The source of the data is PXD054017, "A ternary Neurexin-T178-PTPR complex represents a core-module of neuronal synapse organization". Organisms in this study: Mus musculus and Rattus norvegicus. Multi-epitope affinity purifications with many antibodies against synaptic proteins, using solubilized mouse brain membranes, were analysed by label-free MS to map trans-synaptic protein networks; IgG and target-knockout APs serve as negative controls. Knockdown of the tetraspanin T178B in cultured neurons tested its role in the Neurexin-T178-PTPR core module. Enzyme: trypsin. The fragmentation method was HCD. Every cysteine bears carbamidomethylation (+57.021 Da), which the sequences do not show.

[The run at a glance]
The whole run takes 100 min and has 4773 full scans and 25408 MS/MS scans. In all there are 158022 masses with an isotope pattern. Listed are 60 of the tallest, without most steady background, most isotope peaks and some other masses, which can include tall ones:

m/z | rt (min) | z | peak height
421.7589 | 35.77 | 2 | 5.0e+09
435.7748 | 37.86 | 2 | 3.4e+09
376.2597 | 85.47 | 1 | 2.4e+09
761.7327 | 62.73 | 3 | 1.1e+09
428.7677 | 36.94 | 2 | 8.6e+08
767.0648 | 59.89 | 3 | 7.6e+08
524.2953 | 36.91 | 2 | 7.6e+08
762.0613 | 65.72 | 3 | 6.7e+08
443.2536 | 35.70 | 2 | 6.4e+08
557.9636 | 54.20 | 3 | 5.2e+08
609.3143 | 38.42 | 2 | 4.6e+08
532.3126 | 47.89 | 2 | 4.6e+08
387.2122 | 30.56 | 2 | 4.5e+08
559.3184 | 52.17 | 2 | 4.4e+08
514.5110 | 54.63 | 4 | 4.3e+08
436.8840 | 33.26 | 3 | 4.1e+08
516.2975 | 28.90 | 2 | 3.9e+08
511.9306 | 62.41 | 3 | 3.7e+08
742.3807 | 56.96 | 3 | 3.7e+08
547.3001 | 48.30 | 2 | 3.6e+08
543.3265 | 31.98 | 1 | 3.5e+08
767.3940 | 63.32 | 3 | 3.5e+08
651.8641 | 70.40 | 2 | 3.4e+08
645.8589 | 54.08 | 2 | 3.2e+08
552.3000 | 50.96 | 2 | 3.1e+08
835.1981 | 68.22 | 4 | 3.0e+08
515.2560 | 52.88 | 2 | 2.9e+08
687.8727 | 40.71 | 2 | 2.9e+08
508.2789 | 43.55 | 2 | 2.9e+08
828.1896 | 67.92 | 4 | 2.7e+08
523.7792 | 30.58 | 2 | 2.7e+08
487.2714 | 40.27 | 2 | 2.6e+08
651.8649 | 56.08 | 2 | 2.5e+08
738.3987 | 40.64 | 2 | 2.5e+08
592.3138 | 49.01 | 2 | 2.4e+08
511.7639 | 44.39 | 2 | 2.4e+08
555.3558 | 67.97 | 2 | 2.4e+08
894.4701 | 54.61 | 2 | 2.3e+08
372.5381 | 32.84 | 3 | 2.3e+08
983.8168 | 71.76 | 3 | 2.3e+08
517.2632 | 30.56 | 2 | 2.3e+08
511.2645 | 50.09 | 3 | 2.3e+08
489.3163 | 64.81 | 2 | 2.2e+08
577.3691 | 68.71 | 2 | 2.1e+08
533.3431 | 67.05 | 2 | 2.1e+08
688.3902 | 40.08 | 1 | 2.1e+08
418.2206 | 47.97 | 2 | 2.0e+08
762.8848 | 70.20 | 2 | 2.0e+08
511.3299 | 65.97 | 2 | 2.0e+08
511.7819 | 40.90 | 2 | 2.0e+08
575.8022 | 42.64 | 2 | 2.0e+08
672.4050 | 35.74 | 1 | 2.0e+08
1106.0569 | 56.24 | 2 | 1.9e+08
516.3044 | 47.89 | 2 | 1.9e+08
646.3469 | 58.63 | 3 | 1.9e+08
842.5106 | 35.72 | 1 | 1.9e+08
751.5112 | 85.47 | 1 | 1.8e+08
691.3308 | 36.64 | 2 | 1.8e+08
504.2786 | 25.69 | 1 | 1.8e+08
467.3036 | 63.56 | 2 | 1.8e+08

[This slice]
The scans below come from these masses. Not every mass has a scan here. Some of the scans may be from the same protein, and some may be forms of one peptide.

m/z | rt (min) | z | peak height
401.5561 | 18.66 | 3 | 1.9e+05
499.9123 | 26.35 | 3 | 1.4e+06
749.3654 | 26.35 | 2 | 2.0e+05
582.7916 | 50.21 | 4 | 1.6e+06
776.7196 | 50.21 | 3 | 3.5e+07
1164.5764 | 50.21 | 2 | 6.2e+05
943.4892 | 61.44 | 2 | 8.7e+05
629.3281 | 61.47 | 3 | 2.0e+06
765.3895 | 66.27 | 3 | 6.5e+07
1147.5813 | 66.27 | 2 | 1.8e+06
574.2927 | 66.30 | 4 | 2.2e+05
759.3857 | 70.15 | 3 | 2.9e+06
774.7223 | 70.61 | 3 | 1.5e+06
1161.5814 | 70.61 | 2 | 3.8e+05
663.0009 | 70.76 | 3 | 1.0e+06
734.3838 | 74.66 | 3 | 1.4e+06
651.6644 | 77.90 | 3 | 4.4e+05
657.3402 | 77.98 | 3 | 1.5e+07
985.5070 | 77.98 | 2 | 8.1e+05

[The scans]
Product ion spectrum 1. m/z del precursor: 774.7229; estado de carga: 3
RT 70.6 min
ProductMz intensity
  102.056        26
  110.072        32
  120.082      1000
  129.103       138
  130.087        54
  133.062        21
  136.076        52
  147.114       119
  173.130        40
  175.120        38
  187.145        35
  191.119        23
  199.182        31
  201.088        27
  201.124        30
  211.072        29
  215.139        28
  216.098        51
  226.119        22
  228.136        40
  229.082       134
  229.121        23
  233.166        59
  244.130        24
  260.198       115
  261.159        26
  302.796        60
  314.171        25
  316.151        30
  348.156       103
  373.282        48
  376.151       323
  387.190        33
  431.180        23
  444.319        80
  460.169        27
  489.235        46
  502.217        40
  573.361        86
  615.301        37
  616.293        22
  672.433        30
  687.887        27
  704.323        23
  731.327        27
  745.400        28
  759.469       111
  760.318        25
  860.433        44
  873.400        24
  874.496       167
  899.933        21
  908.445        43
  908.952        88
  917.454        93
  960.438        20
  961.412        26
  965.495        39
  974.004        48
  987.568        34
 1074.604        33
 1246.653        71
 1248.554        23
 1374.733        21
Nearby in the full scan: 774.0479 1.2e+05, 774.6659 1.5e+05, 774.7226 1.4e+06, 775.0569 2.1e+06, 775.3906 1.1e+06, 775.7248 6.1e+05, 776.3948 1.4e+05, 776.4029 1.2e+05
Peptide matches: {"(fo)-EAFLNTEDKGDSLDSVEALIK": "90%"}
Labelled peaks:
102.056: Imm-E
120.082: Imm-F
129.103: y1-H2O
130.087: y1-NH3
147.114: y1
173.130: int. SL-CO
187.145: y3^2
201.088: a2
201.124: int. SL
211.072: b2-H2O
216.098: int. NT
228.136: int. LN
229.082: b2
229.121: int. LD
233.166: int. FL-CO
244.130: int. DK
260.198: y2
261.159: int. FL
314.171: int. EAL
316.151: int. DSL
348.156: a3
373.282: y3
376.151: b3
387.190: int. SVEA
431.180: int. DSLD
444.319: y4
460.169: int. NTED
489.235: b4
573.361: y5
672.433: y6
687.887: y13^2
704.323: b6
745.400: y14^2
759.469: y7
860.433: y16^2
874.496: y8
908.445: y17-H2O^2
908.952: y17-NH3^2
917.454: y17^2
965.495: y18-NH3^2
974.004: y18^2
987.568: y9
1074.604: y10
1246.653: y12
1248.554: b11
1374.733: y13

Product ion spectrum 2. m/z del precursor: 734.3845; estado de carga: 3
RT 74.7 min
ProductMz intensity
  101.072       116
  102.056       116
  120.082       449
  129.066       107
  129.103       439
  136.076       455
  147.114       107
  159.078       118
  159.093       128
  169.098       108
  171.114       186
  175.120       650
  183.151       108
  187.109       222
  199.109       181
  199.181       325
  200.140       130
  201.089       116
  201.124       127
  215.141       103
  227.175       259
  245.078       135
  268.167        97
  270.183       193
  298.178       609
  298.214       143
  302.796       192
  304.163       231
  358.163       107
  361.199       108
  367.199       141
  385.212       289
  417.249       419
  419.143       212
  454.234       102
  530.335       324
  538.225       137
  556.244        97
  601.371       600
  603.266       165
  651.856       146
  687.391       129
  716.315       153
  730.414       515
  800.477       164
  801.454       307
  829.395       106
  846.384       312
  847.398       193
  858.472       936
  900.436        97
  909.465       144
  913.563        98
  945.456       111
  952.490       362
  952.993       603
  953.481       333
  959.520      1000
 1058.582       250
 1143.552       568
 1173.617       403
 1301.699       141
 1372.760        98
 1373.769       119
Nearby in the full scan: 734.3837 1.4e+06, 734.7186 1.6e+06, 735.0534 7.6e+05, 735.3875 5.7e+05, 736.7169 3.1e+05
Peptide matches: {"(fo)-GLVSSDELAKDVTGAEALLER": "90%"}
Labelled peaks:
101.072: int. GA-CO
102.056: Imm-E
129.066: int. GA
159.078: int. TG
169.098: int. VS-H2O
171.114: a2
175.120: y1
187.109: int. VS
199.109: b2
199.181: int. LL-CO
200.140: int. AK
201.089: int. AE
201.124: int. VT
227.175: int. LL
245.078: int. DE
270.183: a3
298.178: b3
298.214: int. ALL
304.163: y2
358.163: int. DEL
367.199: b4-H2O
385.212: b4
417.249: y3
419.143: int. SSDE
454.234: b5-H2O
530.335: y4
601.371: y5
716.315: b7
730.414: y6
801.454: y7
829.395: b8
858.472: y8
900.436: b9
952.490: y18^2
952.993: y18^2 iso1
959.520: y9
1058.582: y10
1143.552: b11
1173.617: y11
1301.699: y12
1372.760: y13
1373.769: y13 iso1

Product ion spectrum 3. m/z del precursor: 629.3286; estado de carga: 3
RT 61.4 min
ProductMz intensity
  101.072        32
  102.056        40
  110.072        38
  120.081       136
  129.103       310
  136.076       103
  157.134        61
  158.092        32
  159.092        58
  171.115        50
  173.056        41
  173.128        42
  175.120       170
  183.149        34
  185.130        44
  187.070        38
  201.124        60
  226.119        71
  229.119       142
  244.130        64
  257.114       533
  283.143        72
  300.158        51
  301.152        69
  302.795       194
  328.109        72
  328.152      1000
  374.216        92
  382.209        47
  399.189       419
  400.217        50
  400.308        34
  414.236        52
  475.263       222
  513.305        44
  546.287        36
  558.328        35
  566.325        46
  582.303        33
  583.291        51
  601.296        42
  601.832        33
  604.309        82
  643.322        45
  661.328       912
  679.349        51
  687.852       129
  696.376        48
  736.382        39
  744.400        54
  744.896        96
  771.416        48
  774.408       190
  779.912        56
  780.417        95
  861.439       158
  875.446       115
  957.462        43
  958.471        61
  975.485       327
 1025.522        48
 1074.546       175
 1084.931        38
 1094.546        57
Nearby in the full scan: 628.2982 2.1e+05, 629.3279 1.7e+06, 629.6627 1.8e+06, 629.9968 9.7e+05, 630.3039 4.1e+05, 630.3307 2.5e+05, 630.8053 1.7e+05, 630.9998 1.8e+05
Peptide matches: {"(fo)-DLAALGDKVNSLGETAQR": "90%"}
Labelled peaks:
101.072: Imm-Q
102.056: Imm-E
157.134: int. LA-CO
158.092: y1-NH3
171.115: int. LG
173.056: int. GD
173.128: int. SL-CO
175.120: y1
185.130: int. LA
187.070: int. GE
201.124: int. SL
229.119: a2
244.130: int. DK
257.114: b2
300.158: a3
301.152: int. GDK
328.152: b3
374.216: y3
399.189: b4
400.217: int. GDKV
414.236: int. LGDK
475.263: y4
601.832: y11^2
604.309: y5
643.322: y6-H2O
661.328: y6
679.349: y13-NH3^2
687.852: y13^2
744.400: y14^2
744.896: y14^2 iso1
774.408: y7
779.912: y15^2
780.417: y15^2 iso1
861.439: y8
957.462: y9-H2O
958.471: y9-NH3
975.485: y9
1025.522: b10
1074.546: y10
1094.546: b11-H2O

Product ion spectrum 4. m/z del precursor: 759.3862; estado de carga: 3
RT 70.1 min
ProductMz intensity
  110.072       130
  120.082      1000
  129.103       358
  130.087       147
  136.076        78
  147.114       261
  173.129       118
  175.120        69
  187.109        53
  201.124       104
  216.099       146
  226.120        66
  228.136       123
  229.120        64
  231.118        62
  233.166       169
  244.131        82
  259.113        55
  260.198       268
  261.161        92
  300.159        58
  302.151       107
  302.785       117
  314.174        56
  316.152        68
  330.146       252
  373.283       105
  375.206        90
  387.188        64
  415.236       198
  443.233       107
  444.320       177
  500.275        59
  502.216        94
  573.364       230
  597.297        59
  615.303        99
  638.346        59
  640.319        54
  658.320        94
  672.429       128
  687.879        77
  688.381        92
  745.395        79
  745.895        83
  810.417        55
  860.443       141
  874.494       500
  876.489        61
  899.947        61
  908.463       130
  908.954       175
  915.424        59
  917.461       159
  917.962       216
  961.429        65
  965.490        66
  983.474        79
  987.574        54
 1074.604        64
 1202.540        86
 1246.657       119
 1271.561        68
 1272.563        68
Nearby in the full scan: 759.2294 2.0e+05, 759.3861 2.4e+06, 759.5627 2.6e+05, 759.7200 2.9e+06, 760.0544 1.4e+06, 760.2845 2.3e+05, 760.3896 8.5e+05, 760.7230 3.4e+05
Compared with scan 1, the neutral mass is about 46.01 Da lighter. Shared peaks include scan 1's y8, y9, y10, y12, y13^2, y14^2, y16^2 and y17^2. Shifted by that mass: scan 1's b3 to 330.146, b4 to 443.233, b6 to 658.320, b11 to 1202.540.
Peptide matches: {"(pyro)-EAFLNTEDKGDSLDSVEALIK": "70%"}
Labelled peaks:
120.082: Imm-F
129.103: y1-H2O
130.087: y1-NH3
147.114: y1
173.129: int. SL-CO
187.109: int. SV
201.124: int. SL
216.099: int. NT
228.136: int. LN
229.120: int. LD
233.166: int. FL-CO
244.131: int. DK
260.198: y2
261.161: int. FL
300.159: int. VEA
302.151: a3
314.174: int. EAL
316.152: int. DSL
330.146: b3
373.283: y3
375.206: int. FLN
387.188: int. SVEA
415.236: a4
443.233: b4
444.320: y4
573.364: y5
640.319: b6-H2O
658.320: b6
672.429: y6
687.879: y13^2
688.381: y13^2 iso1
745.395: y14^2
745.895: y14^2 iso1
860.443: y16^2
874.494: y8
908.463: y17-H2O^2
908.954: y17-NH3^2
917.461: y17^2
917.962: y17^2 iso1
965.490: y18-NH3^2
987.574: y9
1074.604: y10
1202.540: b11
1246.657: y12
1271.561: b12-H2O
1272.563: b12-H2O iso1

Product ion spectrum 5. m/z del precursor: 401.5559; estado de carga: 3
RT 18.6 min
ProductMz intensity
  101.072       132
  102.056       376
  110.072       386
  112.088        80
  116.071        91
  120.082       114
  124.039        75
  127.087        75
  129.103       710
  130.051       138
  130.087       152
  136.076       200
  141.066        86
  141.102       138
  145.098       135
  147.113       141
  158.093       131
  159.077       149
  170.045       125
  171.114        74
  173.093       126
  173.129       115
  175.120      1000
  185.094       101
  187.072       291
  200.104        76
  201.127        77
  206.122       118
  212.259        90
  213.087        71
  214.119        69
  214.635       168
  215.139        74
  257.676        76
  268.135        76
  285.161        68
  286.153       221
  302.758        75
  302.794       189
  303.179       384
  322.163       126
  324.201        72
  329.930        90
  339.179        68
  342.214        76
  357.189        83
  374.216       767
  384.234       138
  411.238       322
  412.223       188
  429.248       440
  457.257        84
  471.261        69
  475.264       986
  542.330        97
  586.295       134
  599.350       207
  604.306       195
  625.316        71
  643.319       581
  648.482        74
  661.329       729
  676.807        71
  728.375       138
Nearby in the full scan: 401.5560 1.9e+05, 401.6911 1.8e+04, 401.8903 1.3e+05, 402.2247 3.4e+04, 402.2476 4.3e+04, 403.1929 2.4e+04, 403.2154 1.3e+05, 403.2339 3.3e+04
Relative to scan 3, the neutral mass is about 683.32 Da lighter. The peaks in common include scan 3's y1, y3, y4, y5 and y6. Moved by the same mass: that scan's b10 to 342.214 (b3 here).
Peptide matches: {"KVNSLGETAQR": "99%"}
Labelled peaks:
101.072: Imm-Q
102.056: Imm-E
112.088: Imm-R-NH3
145.098: int. TA-CO
158.093: y1-NH3
159.077: int. GE-CO
171.114: int. LG
173.093: int. TA
175.120: y1
187.072: int. GE
200.104: int. AQ
206.122: b4-H2O^2
214.119: int. VN
286.153: y2-NH3
303.179: y2
322.163: y6-H2O^2
324.201: b3-H2O
342.214: b3
357.189: y3-NH3
374.216: y3
411.238: b4-H2O
412.223: b4-NH3
429.248: b4
457.257: y4-H2O
475.264: y4
542.330: b5
586.295: y5-H2O
599.350: b6
604.306: y5
643.319: y6-H2O
661.329: y6

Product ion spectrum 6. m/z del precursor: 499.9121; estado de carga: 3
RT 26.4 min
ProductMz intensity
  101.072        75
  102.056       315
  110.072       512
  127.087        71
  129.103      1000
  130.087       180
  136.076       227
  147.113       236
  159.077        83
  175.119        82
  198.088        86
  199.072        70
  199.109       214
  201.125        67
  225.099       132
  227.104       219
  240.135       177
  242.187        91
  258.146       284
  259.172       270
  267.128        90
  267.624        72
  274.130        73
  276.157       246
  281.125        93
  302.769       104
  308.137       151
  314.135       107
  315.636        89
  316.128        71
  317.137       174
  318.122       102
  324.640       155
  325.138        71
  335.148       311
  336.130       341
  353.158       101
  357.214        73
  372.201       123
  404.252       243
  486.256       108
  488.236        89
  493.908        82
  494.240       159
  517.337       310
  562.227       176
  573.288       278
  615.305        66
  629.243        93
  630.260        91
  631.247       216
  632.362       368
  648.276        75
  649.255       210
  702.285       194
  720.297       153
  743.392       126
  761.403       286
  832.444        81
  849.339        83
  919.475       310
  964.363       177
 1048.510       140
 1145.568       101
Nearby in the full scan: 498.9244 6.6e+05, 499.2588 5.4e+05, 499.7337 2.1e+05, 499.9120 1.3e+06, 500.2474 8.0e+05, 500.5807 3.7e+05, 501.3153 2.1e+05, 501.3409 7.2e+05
Peptide matches: {"QSHPESAEDLKEK": "99%"}
Labelled peaks:
101.072: a1
102.056: Imm-E
110.072: Imm-H
129.103: y1-H2O
130.087: y1-NH3
147.113: y1
159.077: int. SA
198.088: b2-H2O
199.072: b2-NH3
199.109: int. PE-CO
225.099: int. SH
227.104: int. PE
242.187: int. LK
258.146: y2-H2O
259.172: y4^2
276.157: y2
281.125: b5-H2O^2
314.135: int. PES
324.640: b6-H2O^2
325.138: b6-NH3^2
335.148: b3-H2O
336.130: b3-NH3
353.158: b3
357.214: int. DLK
372.201: y6-H2O^2
404.252: y3
486.256: int. EDLK
493.908: precursor-H2O^3
494.240: precursor-NH3^3
517.337: y4
562.227: b5-NH3
573.288: y10^2
629.243: int. PESAED
632.362: y5
648.276: b6-H2O
649.255: b6-NH3
720.297: b7-NH3
743.392: y6-H2O
761.403: y6
832.444: y7
849.339: b8-NH3
919.475: y8
964.363: b9-NH3
1048.510: y9
1145.568: y10

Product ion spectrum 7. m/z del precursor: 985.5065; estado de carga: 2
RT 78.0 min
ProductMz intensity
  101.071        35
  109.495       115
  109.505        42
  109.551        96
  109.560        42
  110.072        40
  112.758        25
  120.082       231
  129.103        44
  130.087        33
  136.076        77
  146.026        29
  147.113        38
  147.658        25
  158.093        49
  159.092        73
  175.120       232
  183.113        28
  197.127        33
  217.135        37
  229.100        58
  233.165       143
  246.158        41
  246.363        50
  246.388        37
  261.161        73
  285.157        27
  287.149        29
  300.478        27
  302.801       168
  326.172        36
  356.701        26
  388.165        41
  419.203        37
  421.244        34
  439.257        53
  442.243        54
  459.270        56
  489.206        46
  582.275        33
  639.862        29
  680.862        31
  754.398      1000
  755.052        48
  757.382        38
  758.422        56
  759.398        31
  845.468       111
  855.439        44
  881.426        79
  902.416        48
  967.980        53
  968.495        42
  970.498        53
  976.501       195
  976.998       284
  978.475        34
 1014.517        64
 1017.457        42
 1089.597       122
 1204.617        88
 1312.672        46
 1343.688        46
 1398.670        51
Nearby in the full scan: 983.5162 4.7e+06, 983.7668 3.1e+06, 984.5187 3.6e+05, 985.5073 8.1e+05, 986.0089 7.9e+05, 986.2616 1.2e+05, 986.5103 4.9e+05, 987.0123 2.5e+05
Peptide matches: {"FLSDFRDLMSWINGIR": "99%"}
Labelled peaks:
120.082: Imm-F
158.093: y1-NH3
159.092: Imm-W
175.120: y1
233.165: a2
261.161: b2
285.157: int. ING
419.203: int. DFR
442.243: y4-NH3
459.270: y4
680.862: y11^2
754.398: y12^2
758.422: y6
845.468: y7
855.439: y14^2
881.426: b7
976.501: y8
976.998: precursor-NH3^2
1089.597: y9
1204.617: y10
1343.688: y11-NH3
1398.670: b11

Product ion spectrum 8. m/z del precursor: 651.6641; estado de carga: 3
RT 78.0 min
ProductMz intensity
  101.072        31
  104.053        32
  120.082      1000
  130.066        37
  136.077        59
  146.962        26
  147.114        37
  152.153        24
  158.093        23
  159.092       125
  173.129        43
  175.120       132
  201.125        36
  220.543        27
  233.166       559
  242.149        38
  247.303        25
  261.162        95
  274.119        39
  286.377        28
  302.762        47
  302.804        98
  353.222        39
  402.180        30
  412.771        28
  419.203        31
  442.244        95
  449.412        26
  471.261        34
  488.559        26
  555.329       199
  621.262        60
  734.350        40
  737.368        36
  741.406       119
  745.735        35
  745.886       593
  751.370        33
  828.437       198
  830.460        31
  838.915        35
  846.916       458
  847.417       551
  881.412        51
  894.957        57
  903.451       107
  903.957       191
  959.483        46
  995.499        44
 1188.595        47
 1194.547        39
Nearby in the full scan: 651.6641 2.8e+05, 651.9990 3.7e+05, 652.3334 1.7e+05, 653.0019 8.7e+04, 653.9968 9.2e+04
Compared with scan 7, the neutral mass is about 17.03 Da lighter. The peaks in common include scan 7's b2, b7 and y1. Moved by the same mass, divided by the ion's charge: that scan's y4 to 442.244, y6 to 741.406, y7 to 828.437, y8 to 959.483, y12^2 to 745.886.
Peptide matches: {"FLSDFRDLMSWIN(-nh3)GIR": "70%"}
Labelled peaks:
104.053: Imm-M
120.082: Imm-F
158.093: y1-NH3
159.092: Imm-W
173.129: int. LS-CO
175.120: y1
201.125: int. LS
233.166: a2
261.162: b2
274.119: int. SW
419.203: int. DFR
442.244: y4
555.329: y5
737.368: y12-NH3^2
741.406: y6
745.886: y12^2
828.437: y7
846.916: y14^2
847.417: y14^2 iso1
881.412: b7
894.957: y15-NH3^2
903.451: y15^2
903.957: y15^2 iso1
959.483: y8

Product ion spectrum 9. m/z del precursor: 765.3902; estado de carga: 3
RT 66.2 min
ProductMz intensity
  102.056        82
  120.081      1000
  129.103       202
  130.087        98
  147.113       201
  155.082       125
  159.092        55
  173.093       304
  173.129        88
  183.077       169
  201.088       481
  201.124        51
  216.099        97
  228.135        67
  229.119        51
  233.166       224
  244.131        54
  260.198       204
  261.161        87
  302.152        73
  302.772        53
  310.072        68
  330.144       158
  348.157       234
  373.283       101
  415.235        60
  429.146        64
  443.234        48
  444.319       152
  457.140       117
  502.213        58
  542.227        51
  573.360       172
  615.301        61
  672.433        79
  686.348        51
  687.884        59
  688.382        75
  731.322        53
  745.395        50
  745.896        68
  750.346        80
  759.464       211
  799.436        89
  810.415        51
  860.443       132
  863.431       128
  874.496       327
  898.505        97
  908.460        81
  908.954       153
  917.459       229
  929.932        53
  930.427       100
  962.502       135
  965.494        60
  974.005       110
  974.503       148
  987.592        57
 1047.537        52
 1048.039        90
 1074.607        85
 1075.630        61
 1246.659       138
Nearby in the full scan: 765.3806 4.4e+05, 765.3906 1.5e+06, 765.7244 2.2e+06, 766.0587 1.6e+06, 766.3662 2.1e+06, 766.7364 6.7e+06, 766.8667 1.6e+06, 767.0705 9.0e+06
Against scan 1, the neutral mass is about 28.00 Da lighter. Shared peaks include scan 1's y8, y10, y12, y13^2, y14^2, y16^2, y17^2 and y18^2. Shifted by that mass: scan 1's b2 to 201.088, b3 to 348.157.
Peptide matches: {"EAFLNTEDKGDSLDSVEALIK": "99%"}
Labelled peaks:
102.056: a1
120.081: Imm-F
129.103: y1-H2O
130.087: y1-NH3
147.113: y1
173.093: a2
173.129: int. SL-CO
183.077: b2-H2O
201.088: b2
201.124: int. SL
216.099: int. NT
228.135: int. LN
229.119: int. LD
233.166: int. FL-CO
244.131: int. DK
260.198: y2
261.161: int. FL
330.144: b3-H2O
348.157: b3
373.283: y3
443.234: b4-H2O
444.319: y4
573.360: y5
672.433: y6
687.884: y13^2
688.382: y13^2 iso1
745.395: y14^2
745.896: y14^2 iso1
759.464: y7
860.443: y16^2
874.496: y8
908.460: y17-H2O^2
908.954: y17-NH3^2
917.459: y17^2
965.494: y18-NH3^2
974.005: y18^2
974.503: y18^2 iso1
1047.537: y19^2
1048.039: y19^2 iso1
1074.607: y10
1246.659: y12

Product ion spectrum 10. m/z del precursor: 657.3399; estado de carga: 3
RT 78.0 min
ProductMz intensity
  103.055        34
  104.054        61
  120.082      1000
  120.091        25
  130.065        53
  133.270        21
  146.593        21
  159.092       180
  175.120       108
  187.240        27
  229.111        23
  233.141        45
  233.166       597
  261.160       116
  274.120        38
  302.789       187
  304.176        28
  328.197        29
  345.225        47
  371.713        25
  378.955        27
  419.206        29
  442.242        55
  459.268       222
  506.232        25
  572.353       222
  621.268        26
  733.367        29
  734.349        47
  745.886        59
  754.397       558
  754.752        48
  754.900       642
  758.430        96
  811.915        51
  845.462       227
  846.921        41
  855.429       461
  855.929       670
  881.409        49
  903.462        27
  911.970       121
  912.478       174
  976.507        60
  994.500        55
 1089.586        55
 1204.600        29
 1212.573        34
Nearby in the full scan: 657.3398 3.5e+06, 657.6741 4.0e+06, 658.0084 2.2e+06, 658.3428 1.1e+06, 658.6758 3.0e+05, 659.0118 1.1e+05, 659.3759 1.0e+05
Same neutral mass as scan 7, in a different charge state and at about the same time. The peaks in common include that scan's y4, y6, y7, y8, y9, y10, y12^2 and y14^2.
Peptide matches: {"FLSDFRDLMSWINGIR": "99%"}
Labelled peaks:
104.054: Imm-M
120.082: Imm-F
159.092: Imm-W
175.120: y1
233.166: a2
261.160: b2
274.120: int. SW
304.176: int. FR
328.197: y3-NH3
345.225: y3
419.206: int. DFR
442.242: y4-NH3
459.268: y4
572.353: y5
745.886: y12-NH3^2
754.397: y12^2
754.900: y12^2 iso1
758.430: y6
811.915: y13^2
845.462: y7
846.921: y14-NH3^2
855.429: y14^2
855.929: y14^2 iso1
881.409: b7
903.462: y15-NH3^2
911.970: y15^2
912.478: y15^2 iso1
976.507: y8
994.500: b8
1089.586: y9
1204.600: y10
1212.573: b10

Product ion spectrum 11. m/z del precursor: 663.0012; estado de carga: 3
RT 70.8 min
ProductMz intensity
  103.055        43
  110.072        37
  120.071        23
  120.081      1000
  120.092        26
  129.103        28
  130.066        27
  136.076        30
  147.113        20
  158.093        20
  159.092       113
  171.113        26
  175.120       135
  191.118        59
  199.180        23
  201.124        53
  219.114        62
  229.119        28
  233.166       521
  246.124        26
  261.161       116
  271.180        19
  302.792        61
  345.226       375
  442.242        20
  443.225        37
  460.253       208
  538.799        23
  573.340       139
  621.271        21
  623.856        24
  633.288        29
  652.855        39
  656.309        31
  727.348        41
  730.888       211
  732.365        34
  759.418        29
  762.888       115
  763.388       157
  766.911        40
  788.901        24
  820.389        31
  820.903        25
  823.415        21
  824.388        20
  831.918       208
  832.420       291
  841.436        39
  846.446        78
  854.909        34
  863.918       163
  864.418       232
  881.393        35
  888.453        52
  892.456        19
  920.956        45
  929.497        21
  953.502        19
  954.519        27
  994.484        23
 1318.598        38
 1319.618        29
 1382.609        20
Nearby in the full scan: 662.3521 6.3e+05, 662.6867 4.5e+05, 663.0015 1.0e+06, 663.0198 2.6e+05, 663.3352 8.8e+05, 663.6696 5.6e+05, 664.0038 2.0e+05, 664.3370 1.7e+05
Relative to scan 7, the neutral mass is about 16.98 Da heavier. Shared peaks include that scan's b2 and y1. Moved by the same mass, divided by the ion's charge: that scan's y12^2 to 762.888, y14^2 to 863.918.
Peptide matches: {"FLSDFRDLM(ox)SWIN(deam)GIR": "99%"}
Labelled peaks:
120.081: Imm-F
158.093: y1-NH3
159.092: Imm-W
171.113: int. GI
175.120: y1
201.124: int. LS
229.119: int. DL
233.166: a2
261.161: b2
271.180: y2-NH3
345.226: y3
442.242: y4-H2O
443.225: y4-NH3
460.253: y4
573.340: y5
730.888: y12-CH4SO^2
759.418: y6
762.888: y12^2
763.388: y12^2 iso1
831.918: y14-CH4SO^2
832.420: y14-CH4SO^2 iso1
846.446: y7
854.909: y14-H2O^2
863.918: y14^2
864.418: y14^2 iso1

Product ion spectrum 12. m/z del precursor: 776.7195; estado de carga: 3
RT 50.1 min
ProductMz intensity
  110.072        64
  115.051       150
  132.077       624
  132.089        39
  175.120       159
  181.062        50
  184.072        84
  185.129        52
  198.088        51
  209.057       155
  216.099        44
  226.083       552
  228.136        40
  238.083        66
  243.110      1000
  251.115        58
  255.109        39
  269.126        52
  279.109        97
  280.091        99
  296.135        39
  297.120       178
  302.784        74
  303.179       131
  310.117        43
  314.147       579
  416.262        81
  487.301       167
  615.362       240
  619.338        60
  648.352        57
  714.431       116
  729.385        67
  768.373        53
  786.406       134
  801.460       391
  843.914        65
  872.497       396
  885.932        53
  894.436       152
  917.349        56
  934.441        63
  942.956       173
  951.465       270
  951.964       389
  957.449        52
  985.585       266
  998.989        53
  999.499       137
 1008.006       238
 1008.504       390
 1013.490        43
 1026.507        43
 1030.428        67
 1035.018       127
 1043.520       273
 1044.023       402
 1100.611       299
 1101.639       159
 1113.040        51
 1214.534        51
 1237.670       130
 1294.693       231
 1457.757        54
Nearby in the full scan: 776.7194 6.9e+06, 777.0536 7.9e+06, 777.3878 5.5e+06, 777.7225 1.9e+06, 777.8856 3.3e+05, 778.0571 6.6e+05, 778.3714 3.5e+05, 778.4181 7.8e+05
Peptide matches: {"NQALNTDNYGHDLASVQALQR": "99%"}
Labelled peaks:
110.072: Imm-H
175.120: y1
185.129: int. AL
198.088: int. NT-H2O
216.099: int. NT
226.083: b2-NH3
228.136: int. LN
243.110: b2
296.135: b3-H2O
297.120: b3-NH3
303.179: y2
310.117: int. GHD
314.147: b3
416.262: y3
487.301: y4
615.362: y5
619.338: y11^2
714.431: y6
729.385: y13^2
786.406: y14^2
801.460: y7
843.914: y15^2
872.497: y8
885.932: y16-NH3^2
894.436: y16^2
942.956: y17-NH3^2
951.465: y17^2
951.964: y17^2 iso1
985.585: y9
998.989: y18-H2O^2
999.499: y18-NH3^2
1008.006: y18^2
1008.504: y18^2 iso1
1013.490: b19^2
1035.018: y19-NH3^2
1043.520: y19^2
1044.023: y19^2 iso1
1100.611: y10
1237.670: y11
1294.693: y12
1457.757: y13

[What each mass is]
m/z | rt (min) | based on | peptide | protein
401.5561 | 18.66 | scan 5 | KVNSLGETAQR | Sptan1
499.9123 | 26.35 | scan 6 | QSHPESAEDLKEK | Sptan1
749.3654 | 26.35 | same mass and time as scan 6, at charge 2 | QSHPESAEDLKEK | Sptan1
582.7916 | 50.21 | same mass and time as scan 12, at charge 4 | NQALNTDNYGHDLASVQALQR | Sptan1
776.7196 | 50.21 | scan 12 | NQALNTDNYGHDLASVQALQR | Sptan1
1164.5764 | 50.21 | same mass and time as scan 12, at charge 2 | NQALNTDNYGHDLASVQALQR | Sptan1
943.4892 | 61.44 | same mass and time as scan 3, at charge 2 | (fo)-DLAALGDKVNSLGETAQR | Sptan1
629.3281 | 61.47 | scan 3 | (fo)-DLAALGDKVNSLGETAQR | Sptan1
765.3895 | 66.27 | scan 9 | EAFLNTEDKGDSLDSVEALIK | Sptan1
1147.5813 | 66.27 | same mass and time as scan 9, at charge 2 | EAFLNTEDKGDSLDSVEALIK | Sptan1
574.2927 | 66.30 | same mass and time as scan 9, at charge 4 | EAFLNTEDKGDSLDSVEALIK | Sptan1
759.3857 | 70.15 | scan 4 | (pyro)-EAFLNTEDKGDSLDSVEALIK (uncertain) | Sptan1, if the peptide is right
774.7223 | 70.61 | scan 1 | (fo)-EAFLNTEDKGDSLDSVEALIK | Sptan1
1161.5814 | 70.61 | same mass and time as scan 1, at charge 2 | (fo)-EAFLNTEDKGDSLDSVEALIK | Sptan1
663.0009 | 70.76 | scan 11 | FLSDFRDLM(ox)SWIN(deam)GIR | Sptan1
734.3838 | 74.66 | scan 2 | (fo)-GLVSSDELAKDVTGAEALLER | Sptan1
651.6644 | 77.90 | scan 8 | FLSDFRDLMSWIN(-nh3)GIR (uncertain) | Sptan1, if the peptide is right
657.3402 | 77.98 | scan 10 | FLSDFRDLMSWINGIR | Sptan1
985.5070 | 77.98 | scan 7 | FLSDFRDLMSWINGIR | Sptan1

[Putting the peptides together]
- Scans 1, 2, 3, 5, 6, 7, 9, 10, 11 and 12: 7 peptides of Spectrin alpha chain, non-erythrocytic 1 (Sptan1, P16086, Rattus norvegicus). These scans cover residues 1253-1273, 1281-1298, 1301-1313, 1344-1380 and 1465-1485 of its 2472 residues. Scans 4 and 8 may belong here too.